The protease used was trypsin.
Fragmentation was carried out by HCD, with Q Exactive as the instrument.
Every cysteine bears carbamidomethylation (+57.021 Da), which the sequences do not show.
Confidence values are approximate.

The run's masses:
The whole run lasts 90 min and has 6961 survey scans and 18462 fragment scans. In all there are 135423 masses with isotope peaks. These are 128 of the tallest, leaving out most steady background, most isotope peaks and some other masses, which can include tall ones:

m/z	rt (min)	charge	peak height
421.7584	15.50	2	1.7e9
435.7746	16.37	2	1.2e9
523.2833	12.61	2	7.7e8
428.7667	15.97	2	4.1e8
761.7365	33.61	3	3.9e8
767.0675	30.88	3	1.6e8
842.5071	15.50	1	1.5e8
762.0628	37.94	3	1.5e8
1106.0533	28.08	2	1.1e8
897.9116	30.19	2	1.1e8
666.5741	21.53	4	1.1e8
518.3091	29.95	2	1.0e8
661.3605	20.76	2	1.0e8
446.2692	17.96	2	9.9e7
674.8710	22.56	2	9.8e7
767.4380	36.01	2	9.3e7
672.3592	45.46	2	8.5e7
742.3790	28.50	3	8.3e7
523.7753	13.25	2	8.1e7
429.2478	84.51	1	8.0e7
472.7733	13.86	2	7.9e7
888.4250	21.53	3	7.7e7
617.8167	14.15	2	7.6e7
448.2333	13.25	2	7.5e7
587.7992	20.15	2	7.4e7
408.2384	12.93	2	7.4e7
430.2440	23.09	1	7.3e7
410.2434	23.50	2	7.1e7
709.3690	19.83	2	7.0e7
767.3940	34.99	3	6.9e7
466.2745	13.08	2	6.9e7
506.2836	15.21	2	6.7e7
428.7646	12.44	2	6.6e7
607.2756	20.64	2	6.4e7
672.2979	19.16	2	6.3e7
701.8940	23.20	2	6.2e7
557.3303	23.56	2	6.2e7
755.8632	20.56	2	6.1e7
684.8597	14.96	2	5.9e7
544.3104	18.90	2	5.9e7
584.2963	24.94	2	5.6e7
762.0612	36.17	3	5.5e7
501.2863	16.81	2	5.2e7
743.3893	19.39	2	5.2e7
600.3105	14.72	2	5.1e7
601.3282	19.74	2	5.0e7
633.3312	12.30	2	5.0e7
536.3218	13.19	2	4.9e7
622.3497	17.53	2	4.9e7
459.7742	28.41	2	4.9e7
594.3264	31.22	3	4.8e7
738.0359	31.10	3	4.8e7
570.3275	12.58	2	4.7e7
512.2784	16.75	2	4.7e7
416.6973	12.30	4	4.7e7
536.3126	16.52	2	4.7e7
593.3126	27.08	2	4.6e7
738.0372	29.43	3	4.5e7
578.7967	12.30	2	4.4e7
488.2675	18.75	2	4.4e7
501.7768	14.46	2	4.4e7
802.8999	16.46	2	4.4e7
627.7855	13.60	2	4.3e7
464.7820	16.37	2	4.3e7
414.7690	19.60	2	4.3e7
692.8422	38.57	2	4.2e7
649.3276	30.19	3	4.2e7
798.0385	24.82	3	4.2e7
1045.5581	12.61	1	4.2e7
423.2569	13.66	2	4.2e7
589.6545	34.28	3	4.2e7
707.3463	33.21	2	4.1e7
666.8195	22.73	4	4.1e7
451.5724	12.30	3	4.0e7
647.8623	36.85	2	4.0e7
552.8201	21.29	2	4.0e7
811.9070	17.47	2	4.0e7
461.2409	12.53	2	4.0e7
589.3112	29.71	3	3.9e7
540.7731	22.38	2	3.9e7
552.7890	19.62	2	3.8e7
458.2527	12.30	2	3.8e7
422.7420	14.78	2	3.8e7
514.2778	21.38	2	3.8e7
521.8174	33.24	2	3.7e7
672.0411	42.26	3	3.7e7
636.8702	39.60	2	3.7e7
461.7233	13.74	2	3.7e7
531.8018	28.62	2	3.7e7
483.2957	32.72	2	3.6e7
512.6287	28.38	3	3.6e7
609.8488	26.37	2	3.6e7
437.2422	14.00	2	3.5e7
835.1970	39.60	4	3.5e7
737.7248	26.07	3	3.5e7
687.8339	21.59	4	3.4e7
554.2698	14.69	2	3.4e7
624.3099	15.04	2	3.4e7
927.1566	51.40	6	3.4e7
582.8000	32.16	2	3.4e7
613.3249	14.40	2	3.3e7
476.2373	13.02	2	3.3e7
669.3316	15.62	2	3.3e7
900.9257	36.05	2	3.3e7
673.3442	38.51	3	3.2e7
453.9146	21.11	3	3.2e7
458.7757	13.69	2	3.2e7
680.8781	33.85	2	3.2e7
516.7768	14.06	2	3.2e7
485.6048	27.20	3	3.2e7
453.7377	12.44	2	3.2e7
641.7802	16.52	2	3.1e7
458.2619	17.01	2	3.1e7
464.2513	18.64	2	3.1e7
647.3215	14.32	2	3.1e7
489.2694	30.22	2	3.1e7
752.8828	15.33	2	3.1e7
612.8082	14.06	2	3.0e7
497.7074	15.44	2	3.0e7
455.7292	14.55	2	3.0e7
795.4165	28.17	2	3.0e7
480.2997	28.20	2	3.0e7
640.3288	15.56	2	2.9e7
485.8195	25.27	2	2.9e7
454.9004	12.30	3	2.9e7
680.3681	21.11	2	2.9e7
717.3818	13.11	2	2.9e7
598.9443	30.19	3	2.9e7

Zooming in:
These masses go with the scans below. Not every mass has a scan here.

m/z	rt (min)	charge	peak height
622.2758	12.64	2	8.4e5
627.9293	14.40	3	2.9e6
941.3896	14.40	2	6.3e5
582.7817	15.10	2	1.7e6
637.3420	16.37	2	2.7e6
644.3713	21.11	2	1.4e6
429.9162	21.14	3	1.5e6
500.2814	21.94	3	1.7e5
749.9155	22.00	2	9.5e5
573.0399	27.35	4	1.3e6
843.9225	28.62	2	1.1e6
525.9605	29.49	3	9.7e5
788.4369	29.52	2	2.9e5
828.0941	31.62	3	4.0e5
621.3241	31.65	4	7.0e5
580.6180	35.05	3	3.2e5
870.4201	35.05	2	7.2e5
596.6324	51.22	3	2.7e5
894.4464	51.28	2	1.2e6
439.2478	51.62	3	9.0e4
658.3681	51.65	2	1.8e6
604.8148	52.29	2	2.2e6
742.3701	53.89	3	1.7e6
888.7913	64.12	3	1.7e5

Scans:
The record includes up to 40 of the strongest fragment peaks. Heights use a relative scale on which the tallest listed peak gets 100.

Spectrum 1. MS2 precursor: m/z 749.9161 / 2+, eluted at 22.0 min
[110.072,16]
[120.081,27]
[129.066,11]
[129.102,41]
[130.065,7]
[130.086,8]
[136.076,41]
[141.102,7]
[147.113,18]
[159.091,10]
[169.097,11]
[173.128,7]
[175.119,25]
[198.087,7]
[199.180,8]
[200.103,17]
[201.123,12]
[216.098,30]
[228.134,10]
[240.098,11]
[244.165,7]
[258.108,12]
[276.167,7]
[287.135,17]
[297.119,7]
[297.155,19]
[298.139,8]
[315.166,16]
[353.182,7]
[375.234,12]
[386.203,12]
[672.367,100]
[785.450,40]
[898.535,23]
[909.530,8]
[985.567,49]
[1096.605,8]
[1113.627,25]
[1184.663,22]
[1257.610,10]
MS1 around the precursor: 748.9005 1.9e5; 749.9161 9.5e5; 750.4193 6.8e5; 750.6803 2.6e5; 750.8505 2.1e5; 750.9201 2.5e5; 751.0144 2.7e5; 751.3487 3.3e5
Top candidate: VSQAQSLLPAEVTR [99%]
Fragment matches:
175.12	y1
276.17	y2
375.23	y3
672.37	y6
785.45	y7
898.54	y8
985.57	y9
1113.63	y10
1184.66	y11
315.17	b3
386.20	b4
1096.61	y10-17
169.10	b2-18
297.16	b3-18
298.14	b3-17
173.13	SL-28 internal
198.09	SQ-18 internal
200.10	QA internal
201.12	SL internal
216.10	SQ internal
287.14	SQA internal

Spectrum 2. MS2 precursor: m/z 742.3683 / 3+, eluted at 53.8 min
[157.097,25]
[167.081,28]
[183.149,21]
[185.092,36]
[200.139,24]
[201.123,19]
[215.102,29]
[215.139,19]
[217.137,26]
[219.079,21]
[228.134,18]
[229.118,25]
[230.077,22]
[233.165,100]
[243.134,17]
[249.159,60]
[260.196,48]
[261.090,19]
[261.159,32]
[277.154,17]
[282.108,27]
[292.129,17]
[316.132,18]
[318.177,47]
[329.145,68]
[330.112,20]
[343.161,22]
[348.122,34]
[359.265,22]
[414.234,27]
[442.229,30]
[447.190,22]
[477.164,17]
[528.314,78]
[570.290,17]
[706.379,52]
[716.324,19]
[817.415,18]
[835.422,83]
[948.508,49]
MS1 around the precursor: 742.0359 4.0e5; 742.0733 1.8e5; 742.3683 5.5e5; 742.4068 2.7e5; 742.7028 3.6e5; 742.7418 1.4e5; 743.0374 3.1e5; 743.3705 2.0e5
Top candidate: VDNIQYLDPSMIESMEVLK picked at isotope +1 [99%]
Fragment matches:
260.20	y2
359.27	y3
706.38	y6
835.42	y7
948.51	y8
215.10	b2
329.15	b3
442.23	b4
570.29	b5
817.42	y7-18
716.32	b6-17
414.23	a4
316.13	PSM internal
330.11	ESM-18 internal
343.16	DNI internal
348.12	ESM internal
447.19	SMEV internal
477.16	ESME internal

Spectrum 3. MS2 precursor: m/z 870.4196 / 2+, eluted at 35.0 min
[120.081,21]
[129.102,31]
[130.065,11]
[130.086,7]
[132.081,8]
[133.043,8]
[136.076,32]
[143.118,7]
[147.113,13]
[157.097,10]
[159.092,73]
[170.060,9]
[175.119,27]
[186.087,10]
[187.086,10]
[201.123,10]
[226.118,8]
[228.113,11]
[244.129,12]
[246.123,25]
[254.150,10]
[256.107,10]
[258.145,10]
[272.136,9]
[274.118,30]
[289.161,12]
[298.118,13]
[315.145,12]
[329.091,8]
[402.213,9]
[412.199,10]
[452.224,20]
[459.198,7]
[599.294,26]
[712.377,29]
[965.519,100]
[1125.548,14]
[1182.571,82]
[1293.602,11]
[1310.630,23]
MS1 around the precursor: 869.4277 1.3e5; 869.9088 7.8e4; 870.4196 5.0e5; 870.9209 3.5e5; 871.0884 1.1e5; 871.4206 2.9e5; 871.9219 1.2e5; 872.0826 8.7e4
Top candidate: GVSWQGCPGVLFYNR [99%]
Fragment matches:
175.12	y1
289.16	y2
452.22	y3
599.29	y4
712.38	y5
965.52	y8
1125.55	y9
1182.57	y10
1310.63	y11
157.10	b2
244.13	b3
272.14	y2-17
1293.60	y11-17
226.12	b3-18
412.20	b4-18
129.10	a2
186.09	QG internal
246.12	SW-28 internal
254.15	PGV internal
256.11	SW-18 internal
274.12	SW internal
315.15	WQ internal
459.20	SWQG internal
120.08	imm F
133.04	imm C(cam)
136.08	imm Y
159.09	imm W

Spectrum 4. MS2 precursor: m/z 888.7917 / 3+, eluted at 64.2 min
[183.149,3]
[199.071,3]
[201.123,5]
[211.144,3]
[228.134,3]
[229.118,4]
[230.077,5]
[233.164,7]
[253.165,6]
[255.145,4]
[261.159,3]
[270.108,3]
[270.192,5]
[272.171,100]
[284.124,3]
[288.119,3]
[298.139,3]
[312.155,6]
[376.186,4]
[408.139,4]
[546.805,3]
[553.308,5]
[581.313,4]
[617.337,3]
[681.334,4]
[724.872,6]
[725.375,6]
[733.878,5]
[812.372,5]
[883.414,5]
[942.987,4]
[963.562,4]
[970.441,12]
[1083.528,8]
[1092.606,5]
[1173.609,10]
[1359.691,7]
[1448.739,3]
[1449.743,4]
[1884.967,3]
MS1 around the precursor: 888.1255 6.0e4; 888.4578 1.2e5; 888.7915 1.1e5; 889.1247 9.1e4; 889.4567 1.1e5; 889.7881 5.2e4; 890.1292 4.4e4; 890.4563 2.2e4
Top candidate: IRPGEPLTVESAESLISAMFFDPR picked at isotope +2 [90%]
Fragment matches:
272.17	y2
681.33	y5
812.37	y6
883.41	y7
970.44	y8
1083.53	y9
270.19	b2
553.31	b5
963.56	b9
1092.61	b10
546.81	b10(2+)
733.88	b14(2+)
255.15	y2-17
253.17	b2-17
581.31	b11-18(2+)
1448.74	b14-18
724.87	b14-18(2+)
183.15	PL-28 internal
201.12	TV internal
211.14	PL internal
229.12	VE internal
270.11	ESA-18 internal
284.12	PGE internal
288.12	ESA internal
725.38	b14-18(2+) 13C
1449.74	b14-18 13C

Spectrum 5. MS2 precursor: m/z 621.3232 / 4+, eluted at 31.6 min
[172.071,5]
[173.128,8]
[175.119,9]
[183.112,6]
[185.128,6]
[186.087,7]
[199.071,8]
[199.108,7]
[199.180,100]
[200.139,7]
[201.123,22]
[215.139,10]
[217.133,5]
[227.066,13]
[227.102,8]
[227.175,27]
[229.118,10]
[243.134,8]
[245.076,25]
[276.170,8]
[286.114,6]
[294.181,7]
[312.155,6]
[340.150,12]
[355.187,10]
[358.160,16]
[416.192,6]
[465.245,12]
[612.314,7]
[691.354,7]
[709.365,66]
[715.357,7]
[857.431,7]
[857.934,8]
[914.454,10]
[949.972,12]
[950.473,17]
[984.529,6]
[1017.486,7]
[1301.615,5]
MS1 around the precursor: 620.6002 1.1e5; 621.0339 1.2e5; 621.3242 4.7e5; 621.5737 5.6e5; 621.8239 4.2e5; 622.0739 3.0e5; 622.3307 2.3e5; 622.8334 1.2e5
Top candidate: LIEDLANGNIKDSDFKPFGNFK [99%]
Fragment matches:
294.18	y2
465.25	y4
612.31	y5
709.37	y6
355.19	y6(2+)
984.53	y8
1301.62	y11
715.36	y12(2+)
857.43	y15(2+)
914.45	y16(2+)
949.97	y17(2+)
227.18	b2
276.17	y2-18
199.18	a2
172.07	NG internal
185.13	LA internal
186.09	AN internal
201.12	DL-28 internal
215.14	IE-28 internal
227.07	ED-18 internal
229.12	DL internal
243.13	IE internal
245.08	ED internal
286.11	NGN internal
340.15	IED-18 internal
358.16	IED internal
416.19	PFGN internal
857.93	y15(2+) 13C
950.47	y17(2+) 13C

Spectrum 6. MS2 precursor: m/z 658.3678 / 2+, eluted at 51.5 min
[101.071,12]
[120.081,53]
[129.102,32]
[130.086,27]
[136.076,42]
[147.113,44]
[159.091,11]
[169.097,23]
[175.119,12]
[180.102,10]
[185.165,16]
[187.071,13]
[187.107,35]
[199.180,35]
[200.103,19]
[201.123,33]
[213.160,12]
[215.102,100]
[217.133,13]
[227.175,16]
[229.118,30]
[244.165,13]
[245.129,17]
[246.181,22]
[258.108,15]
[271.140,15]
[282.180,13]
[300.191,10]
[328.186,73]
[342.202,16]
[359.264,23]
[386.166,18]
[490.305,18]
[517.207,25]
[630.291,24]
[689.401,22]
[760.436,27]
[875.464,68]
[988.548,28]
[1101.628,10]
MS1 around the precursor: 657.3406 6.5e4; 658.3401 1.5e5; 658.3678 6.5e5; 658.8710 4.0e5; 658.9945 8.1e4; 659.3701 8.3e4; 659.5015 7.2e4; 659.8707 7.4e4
Top candidate: VDLLDAAQMLVK [99%]
Fragment matches:
147.11	y1
246.18	y2
359.26	y3
490.31	y4
689.40	y6
760.44	y7
875.46	y8
988.55	y9
1101.63	y10
215.10	b2
328.19	b3
129.10	y1-18
130.09	y1-17
187.11	a2
300.19	a3
185.17	LV-28 internal
187.07	DA internal
199.18	LL-28 internal
200.10	AQ internal
201.12	DL-28 internal
213.16	LV internal
227.18	LL internal
229.12	DL internal
258.11	DAA internal
271.14	AAQ internal
342.20	DLL internal
386.17	DAAQ internal
101.07	imm Q

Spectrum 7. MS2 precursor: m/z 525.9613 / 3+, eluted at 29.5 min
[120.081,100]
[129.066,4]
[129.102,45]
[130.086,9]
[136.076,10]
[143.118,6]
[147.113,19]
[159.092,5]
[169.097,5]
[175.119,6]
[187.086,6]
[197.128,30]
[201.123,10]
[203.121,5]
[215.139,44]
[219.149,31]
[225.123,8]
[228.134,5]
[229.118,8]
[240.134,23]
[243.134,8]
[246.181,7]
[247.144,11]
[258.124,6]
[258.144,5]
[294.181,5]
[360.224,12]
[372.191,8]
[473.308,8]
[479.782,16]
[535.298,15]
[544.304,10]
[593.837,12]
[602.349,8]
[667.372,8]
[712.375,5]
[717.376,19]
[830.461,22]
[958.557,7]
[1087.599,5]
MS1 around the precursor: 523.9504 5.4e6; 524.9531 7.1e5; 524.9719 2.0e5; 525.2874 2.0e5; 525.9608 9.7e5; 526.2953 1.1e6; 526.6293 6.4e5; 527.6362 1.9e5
Top candidate: ELFVEKLDEINVK [99%]
Fragment matches:
147.11	y1
246.18	y2
360.22	y3
473.31	y4
602.35	y5
717.38	y6
830.46	y7
958.56	y8
479.78	y8(2+)
1087.60	y9
544.30	y9(2+)
593.84	y10(2+)
667.37	y11(2+)
243.13	b2
129.10	y1-18
130.09	y1-17
535.30	y9-18(2+)
225.12	b2-18
372.19	b3-18
215.14	a2
201.12	VE-28 internal
219.15	FV-28 internal
228.13	IN internal
229.12	VE internal
240.13	EK-18 internal
247.14	FV internal
258.14	EK internal
120.08	imm F

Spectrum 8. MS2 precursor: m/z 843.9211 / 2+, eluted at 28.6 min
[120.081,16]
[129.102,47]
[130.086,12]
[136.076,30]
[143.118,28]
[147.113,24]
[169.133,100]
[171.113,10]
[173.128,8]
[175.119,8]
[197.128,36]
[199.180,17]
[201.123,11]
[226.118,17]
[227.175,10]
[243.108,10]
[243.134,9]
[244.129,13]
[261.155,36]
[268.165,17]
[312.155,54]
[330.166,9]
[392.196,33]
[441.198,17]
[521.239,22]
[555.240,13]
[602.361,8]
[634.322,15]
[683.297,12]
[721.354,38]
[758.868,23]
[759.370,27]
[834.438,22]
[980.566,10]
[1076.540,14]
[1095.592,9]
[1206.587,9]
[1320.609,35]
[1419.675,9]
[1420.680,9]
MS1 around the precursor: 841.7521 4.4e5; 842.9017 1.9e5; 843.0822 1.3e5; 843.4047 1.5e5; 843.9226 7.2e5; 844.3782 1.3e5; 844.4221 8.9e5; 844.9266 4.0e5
Top candidate: GLPVDENQLSLEMNK [99%]
Fragment matches:
147.11	y1
261.16	y2
392.20	y3
521.24	y4
634.32	y5
721.35	y6
834.44	y7
1076.54	y9
1320.61	y11
1419.68	y12
758.87	y13(2+)
171.11	b2
268.17	b3
129.10	y1-18
130.09	y1-17
244.13	y2-17
143.12	a2
169.13	PV-28 internal
173.13	LS-28 internal
197.13	PV internal
201.12	LS internal
243.11	NQ internal
243.13	LE internal
312.16	PVD internal
330.17	SLE internal
441.20	PVDE internal
555.24	PVDEN internal
683.30	PVDENQ internal
759.37	y13(2+) 13C
1420.68	y12 13C

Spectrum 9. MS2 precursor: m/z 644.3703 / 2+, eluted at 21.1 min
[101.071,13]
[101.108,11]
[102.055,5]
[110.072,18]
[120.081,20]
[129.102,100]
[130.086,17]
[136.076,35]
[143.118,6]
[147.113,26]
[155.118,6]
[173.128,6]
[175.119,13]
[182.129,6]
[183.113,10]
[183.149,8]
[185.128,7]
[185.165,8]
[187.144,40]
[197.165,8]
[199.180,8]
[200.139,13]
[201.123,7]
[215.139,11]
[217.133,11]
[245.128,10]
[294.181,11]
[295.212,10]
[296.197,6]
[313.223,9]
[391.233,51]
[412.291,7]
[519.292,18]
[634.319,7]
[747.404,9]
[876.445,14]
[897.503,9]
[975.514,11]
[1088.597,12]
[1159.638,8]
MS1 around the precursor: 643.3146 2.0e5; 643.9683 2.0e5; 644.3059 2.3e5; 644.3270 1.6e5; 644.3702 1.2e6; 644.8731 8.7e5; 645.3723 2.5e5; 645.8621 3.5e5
Top candidate: KALVELDGAPFK [99%]
Fragment matches:
147.11	y1
294.18	y2
391.23	y3
519.29	y5
634.32	y6
747.40	y7
876.45	y8
975.51	y9
1088.60	y10
1159.64	y11
200.14	b2
313.22	b3
412.29	b4
897.50	b9
129.10	y1-18
130.09	y1-17
182.13	b2-18
183.11	b2-17
295.21	b3-18
296.20	b3-17
101.11	a1
185.13	AL internal
217.13	PF-28 internal
245.13	PF internal
102.06	imm E
120.08	imm F

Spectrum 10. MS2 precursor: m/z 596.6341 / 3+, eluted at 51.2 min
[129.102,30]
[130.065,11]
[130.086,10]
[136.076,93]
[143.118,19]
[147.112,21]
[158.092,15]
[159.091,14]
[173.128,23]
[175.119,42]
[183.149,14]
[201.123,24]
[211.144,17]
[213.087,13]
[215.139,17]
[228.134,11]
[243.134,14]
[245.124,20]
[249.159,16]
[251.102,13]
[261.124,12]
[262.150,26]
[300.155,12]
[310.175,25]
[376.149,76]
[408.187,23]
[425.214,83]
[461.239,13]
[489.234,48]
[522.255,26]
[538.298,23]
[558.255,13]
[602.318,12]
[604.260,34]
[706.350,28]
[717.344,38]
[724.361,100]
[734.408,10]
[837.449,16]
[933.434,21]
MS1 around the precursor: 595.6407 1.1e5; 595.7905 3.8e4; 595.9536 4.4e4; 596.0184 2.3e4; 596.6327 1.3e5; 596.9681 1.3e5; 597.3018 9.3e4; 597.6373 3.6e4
Top candidate: LPYDIDFSLEGIYSR [99%]
Fragment matches:
175.12	y1
262.15	y2
425.21	y3
538.30	y4
724.36	y6
837.45	y7
211.14	b2
489.23	b4
602.32	b5
717.34	b6
158.09	y1-17
245.12	y2-17
408.19	y3-17
706.35	y6-18
933.43	b8-18
183.15	a2
461.24	a4
173.13	SL-28 internal
201.12	SL internal
215.14	LE-28 internal
243.13	LE internal
251.10	YS internal
261.12	PY internal
300.16	LEG internal
376.15	PYD internal
604.26	PYDID internal
136.08	imm Y

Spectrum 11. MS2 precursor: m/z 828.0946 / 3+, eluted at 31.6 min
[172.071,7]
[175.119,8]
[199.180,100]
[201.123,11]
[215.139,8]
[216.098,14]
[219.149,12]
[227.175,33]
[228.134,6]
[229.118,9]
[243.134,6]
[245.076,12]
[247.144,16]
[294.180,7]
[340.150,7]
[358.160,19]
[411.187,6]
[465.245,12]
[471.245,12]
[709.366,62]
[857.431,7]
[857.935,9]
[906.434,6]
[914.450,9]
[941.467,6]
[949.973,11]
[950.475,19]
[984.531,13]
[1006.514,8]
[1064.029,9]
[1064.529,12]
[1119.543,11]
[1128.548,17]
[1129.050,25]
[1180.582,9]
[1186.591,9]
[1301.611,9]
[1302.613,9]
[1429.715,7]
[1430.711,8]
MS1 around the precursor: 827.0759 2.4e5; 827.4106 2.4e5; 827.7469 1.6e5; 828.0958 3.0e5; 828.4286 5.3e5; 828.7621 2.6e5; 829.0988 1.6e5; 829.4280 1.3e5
The same neutral mass as scan 5, in a different charge state and at about the same time. Recurring here: scan 5's y2, y4, y6, y8, y11, y15(2+), y16(2+) and y17(2+).
Top candidate: LIEDLANGNIKDSDFKPFGNFK [99%]
Fragment matches:
294.18	y2
465.25	y4
709.37	y6
984.53	y8
1186.59	y10
1301.61	y11
1429.72	y12
857.43	y15(2+)
914.45	y16(2+)
949.97	y17(2+)
1006.51	y18(2+)
1064.03	y19(2+)
1128.55	y20(2+)
227.18	b2
471.25	b4
941.47	y17-17(2+)
1119.54	y20-18(2+)
199.18	a2
172.07	NG internal
201.12	DL-28 internal
215.14	IE-28 internal
228.13	NI internal
229.12	DL internal
243.13	IE internal
245.08	ED internal
340.15	IED-18 internal
358.16	IED internal
857.94	y15(2+) 13C
950.48	y17(2+) 13C
1064.53	y19(2+) 13C
1129.05	y20(2+) 13C
1302.61	y11 13C
1430.71	y12 13C

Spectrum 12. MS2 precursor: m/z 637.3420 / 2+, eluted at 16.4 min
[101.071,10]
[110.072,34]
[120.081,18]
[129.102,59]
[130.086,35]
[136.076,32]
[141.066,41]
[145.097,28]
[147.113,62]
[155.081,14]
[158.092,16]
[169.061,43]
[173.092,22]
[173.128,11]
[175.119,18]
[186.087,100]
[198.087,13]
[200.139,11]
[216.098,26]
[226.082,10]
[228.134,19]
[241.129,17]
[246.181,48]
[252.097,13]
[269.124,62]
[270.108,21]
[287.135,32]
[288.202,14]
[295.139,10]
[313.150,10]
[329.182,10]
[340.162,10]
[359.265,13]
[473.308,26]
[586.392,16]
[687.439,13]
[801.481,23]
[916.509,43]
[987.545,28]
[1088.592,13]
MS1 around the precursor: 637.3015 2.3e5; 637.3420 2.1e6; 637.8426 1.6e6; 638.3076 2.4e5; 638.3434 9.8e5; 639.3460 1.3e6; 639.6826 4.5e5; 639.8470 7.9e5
Top candidate: ANTADNTLNIVK [99%]
Fragment matches:
147.11	y1
246.18	y2
359.27	y3
473.31	y4
586.39	y5
687.44	y6
801.48	y7
916.51	y8
987.55	y9
1088.59	y10
186.09	b2
287.14	b3
129.10	y1-18
130.09	y1-17
169.06	b2-17
269.12	b3-18
270.11	b3-17
340.16	b4-18
158.09	a2
145.10	TA-28 internal
155.08	TA-18 internal
173.09	TA internal
198.09	NT-18 internal
200.14	LN-28 internal
216.10	NT internal
228.13	LN internal
329.18	NTL internal

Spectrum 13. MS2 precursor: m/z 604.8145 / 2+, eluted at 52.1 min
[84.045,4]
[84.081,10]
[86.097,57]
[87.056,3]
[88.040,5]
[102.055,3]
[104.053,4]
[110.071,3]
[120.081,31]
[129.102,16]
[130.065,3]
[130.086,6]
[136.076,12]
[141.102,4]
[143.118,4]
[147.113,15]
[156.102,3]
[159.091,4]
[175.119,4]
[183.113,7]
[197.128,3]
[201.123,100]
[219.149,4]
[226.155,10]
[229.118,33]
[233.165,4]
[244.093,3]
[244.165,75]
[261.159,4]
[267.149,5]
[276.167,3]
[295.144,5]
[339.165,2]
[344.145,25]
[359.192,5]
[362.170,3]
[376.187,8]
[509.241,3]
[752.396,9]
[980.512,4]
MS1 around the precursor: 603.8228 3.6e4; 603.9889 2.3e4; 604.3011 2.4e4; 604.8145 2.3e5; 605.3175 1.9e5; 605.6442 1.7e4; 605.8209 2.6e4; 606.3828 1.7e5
Top candidate: DLDLFFVDPK [99%]
Fragment matches:
147.11	y1
244.17	y2
359.19	y3
752.40	y6
980.51	y8
229.12	b2
344.15	b3
129.10	y1-18
130.09	y1-17
226.16	y2-18
88.04	a1
201.12	a2
233.17	LF-28 internal
261.16	LF internal
267.15	FF-28 internal
295.14	FF internal
362.17	FVD internal
376.19	DLF internal
509.24	FFVD internal
84.08	imm K-17
86.10	imm L/I
120.08	imm F

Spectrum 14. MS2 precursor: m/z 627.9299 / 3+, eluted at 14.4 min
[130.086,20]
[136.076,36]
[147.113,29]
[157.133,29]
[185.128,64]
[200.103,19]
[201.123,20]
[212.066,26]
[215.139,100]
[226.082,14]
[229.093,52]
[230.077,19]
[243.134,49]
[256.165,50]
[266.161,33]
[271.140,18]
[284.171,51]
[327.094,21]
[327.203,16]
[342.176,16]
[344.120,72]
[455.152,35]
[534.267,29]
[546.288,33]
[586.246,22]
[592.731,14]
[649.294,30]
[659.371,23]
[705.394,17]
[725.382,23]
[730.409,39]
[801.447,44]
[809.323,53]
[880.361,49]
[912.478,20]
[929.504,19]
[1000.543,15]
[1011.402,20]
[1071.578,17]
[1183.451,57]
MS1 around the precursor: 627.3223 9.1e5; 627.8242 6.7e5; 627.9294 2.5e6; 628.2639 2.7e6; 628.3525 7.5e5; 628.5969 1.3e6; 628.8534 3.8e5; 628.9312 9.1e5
Top candidate: IENNDIGDMACDSYHK [99%]
Fragment matches:
147.11	y1
284.17	y2
534.27	y4
649.29	y5
809.32	y6
880.36	y7
1011.40	y8
1183.45	y10
243.13	b2
586.25	b5
130.09	y1-17
266.16	y2-18
215.14	a2
229.09	NN internal
230.08	ND internal
344.12	NND internal
136.08	imm Y

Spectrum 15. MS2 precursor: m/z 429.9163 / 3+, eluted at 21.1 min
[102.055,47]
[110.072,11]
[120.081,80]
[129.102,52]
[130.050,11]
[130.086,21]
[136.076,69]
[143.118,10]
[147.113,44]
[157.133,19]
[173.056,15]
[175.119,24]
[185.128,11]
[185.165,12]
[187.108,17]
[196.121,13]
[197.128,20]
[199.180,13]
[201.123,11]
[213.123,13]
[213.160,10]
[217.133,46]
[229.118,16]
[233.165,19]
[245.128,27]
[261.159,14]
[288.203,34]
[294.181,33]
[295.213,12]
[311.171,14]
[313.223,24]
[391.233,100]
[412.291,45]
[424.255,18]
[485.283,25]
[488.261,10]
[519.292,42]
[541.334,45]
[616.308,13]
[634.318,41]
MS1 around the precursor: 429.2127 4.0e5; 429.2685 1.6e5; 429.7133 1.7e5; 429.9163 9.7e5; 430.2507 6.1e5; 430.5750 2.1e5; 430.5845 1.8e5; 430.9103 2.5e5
Same neutral mass as scan 9, in a different charge state and at about the same time. Shared peaks include scan 9's b3, b4, y1, y2, y3, y5 and y6.
Top candidate: KALVELDGAPFK [99%]
Fragment matches:
147.11	y1
294.18	y2
391.23	y3
196.12	y3(2+)
519.29	y5
634.32	y6
488.26	y9(2+)
313.22	b3
412.29	b4
541.33	b5
129.10	y1-18
130.09	y1-17
616.31	y6-18
295.21	b3-18
157.13	AL-28 internal
173.06	DG internal
185.13	AL internal
185.17	LV-28 internal
201.12	VE-28 internal
213.16	LV internal
217.13	PF-28 internal
229.12	VE internal
245.13	PF internal
102.06	imm E
120.08	imm F

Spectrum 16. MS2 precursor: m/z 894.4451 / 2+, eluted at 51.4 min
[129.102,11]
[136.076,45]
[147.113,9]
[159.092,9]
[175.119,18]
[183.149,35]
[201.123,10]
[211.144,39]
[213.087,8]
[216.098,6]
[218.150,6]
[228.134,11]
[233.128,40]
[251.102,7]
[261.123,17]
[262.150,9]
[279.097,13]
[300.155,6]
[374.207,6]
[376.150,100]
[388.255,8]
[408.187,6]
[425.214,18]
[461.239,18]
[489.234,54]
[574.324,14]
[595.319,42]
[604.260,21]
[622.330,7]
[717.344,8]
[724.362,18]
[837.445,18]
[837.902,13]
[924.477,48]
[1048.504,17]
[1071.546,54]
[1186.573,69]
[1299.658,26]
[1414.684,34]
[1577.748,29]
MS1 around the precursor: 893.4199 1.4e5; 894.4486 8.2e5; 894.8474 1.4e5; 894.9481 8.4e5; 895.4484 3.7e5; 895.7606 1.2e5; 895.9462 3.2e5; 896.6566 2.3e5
The same neutral mass as scan 10, at another charge and at about the same time. The peaks in common include that scan's b2, b4, b6, y1, y2, y3, y6 and y7.
Top candidate: LPYDIDFSLEGIYSR [99%]
Fragment matches:
175.12	y1
262.15	y2
425.21	y3
595.32	y5
724.36	y6
837.45	y7
924.48	y8
1071.55	y9
1186.57	y10
1299.66	y11
1414.68	y12
1577.75	y13
837.90	y14(2+)
211.14	b2
374.21	b3
489.23	b4
717.34	b6
408.19	y3-17
183.15	a2
461.24	a4
201.12	SL internal
233.13	PY-28 internal
251.10	YS internal
261.12	PY internal
279.10	YD internal
300.16	LEG internal
376.15	PYD internal
604.26	PYDID internal
136.08	imm Y

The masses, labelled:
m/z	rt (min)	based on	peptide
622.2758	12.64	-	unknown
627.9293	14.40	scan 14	IENNDIGDMACDSYHK
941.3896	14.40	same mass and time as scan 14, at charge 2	IENNDIGDMACDSYHK
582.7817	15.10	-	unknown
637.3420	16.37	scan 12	ANTADNTLNIVK
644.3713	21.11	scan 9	KALVELDGAPFK
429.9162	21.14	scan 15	KALVELDGAPFK
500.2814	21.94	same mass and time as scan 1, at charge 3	VSQAQSLLPAEVTR
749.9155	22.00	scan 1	VSQAQSLLPAEVTR
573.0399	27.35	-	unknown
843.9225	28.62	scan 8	GLPVDENQLSLEMNK
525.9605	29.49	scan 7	ELFVEKLDEINVK
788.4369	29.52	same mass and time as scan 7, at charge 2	ELFVEKLDEINVK
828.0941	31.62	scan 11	LIEDLANGNIKDSDFKPFGNFK
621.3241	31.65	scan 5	LIEDLANGNIKDSDFKPFGNFK
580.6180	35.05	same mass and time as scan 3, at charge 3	GVSWQGCPGVLFYNR
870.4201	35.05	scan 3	GVSWQGCPGVLFYNR
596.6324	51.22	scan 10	LPYDIDFSLEGIYSR
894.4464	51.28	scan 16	LPYDIDFSLEGIYSR
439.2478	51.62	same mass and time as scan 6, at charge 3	VDLLDAAQMLVK
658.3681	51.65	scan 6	VDLLDAAQMLVK
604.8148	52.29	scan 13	DLDLFFVDPK
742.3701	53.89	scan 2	VDNIQYLDPSMIESMEVLK picked at isotope +1
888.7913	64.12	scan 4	IRPGEPLTVESAESLISAMFFDPR picked at isotope +2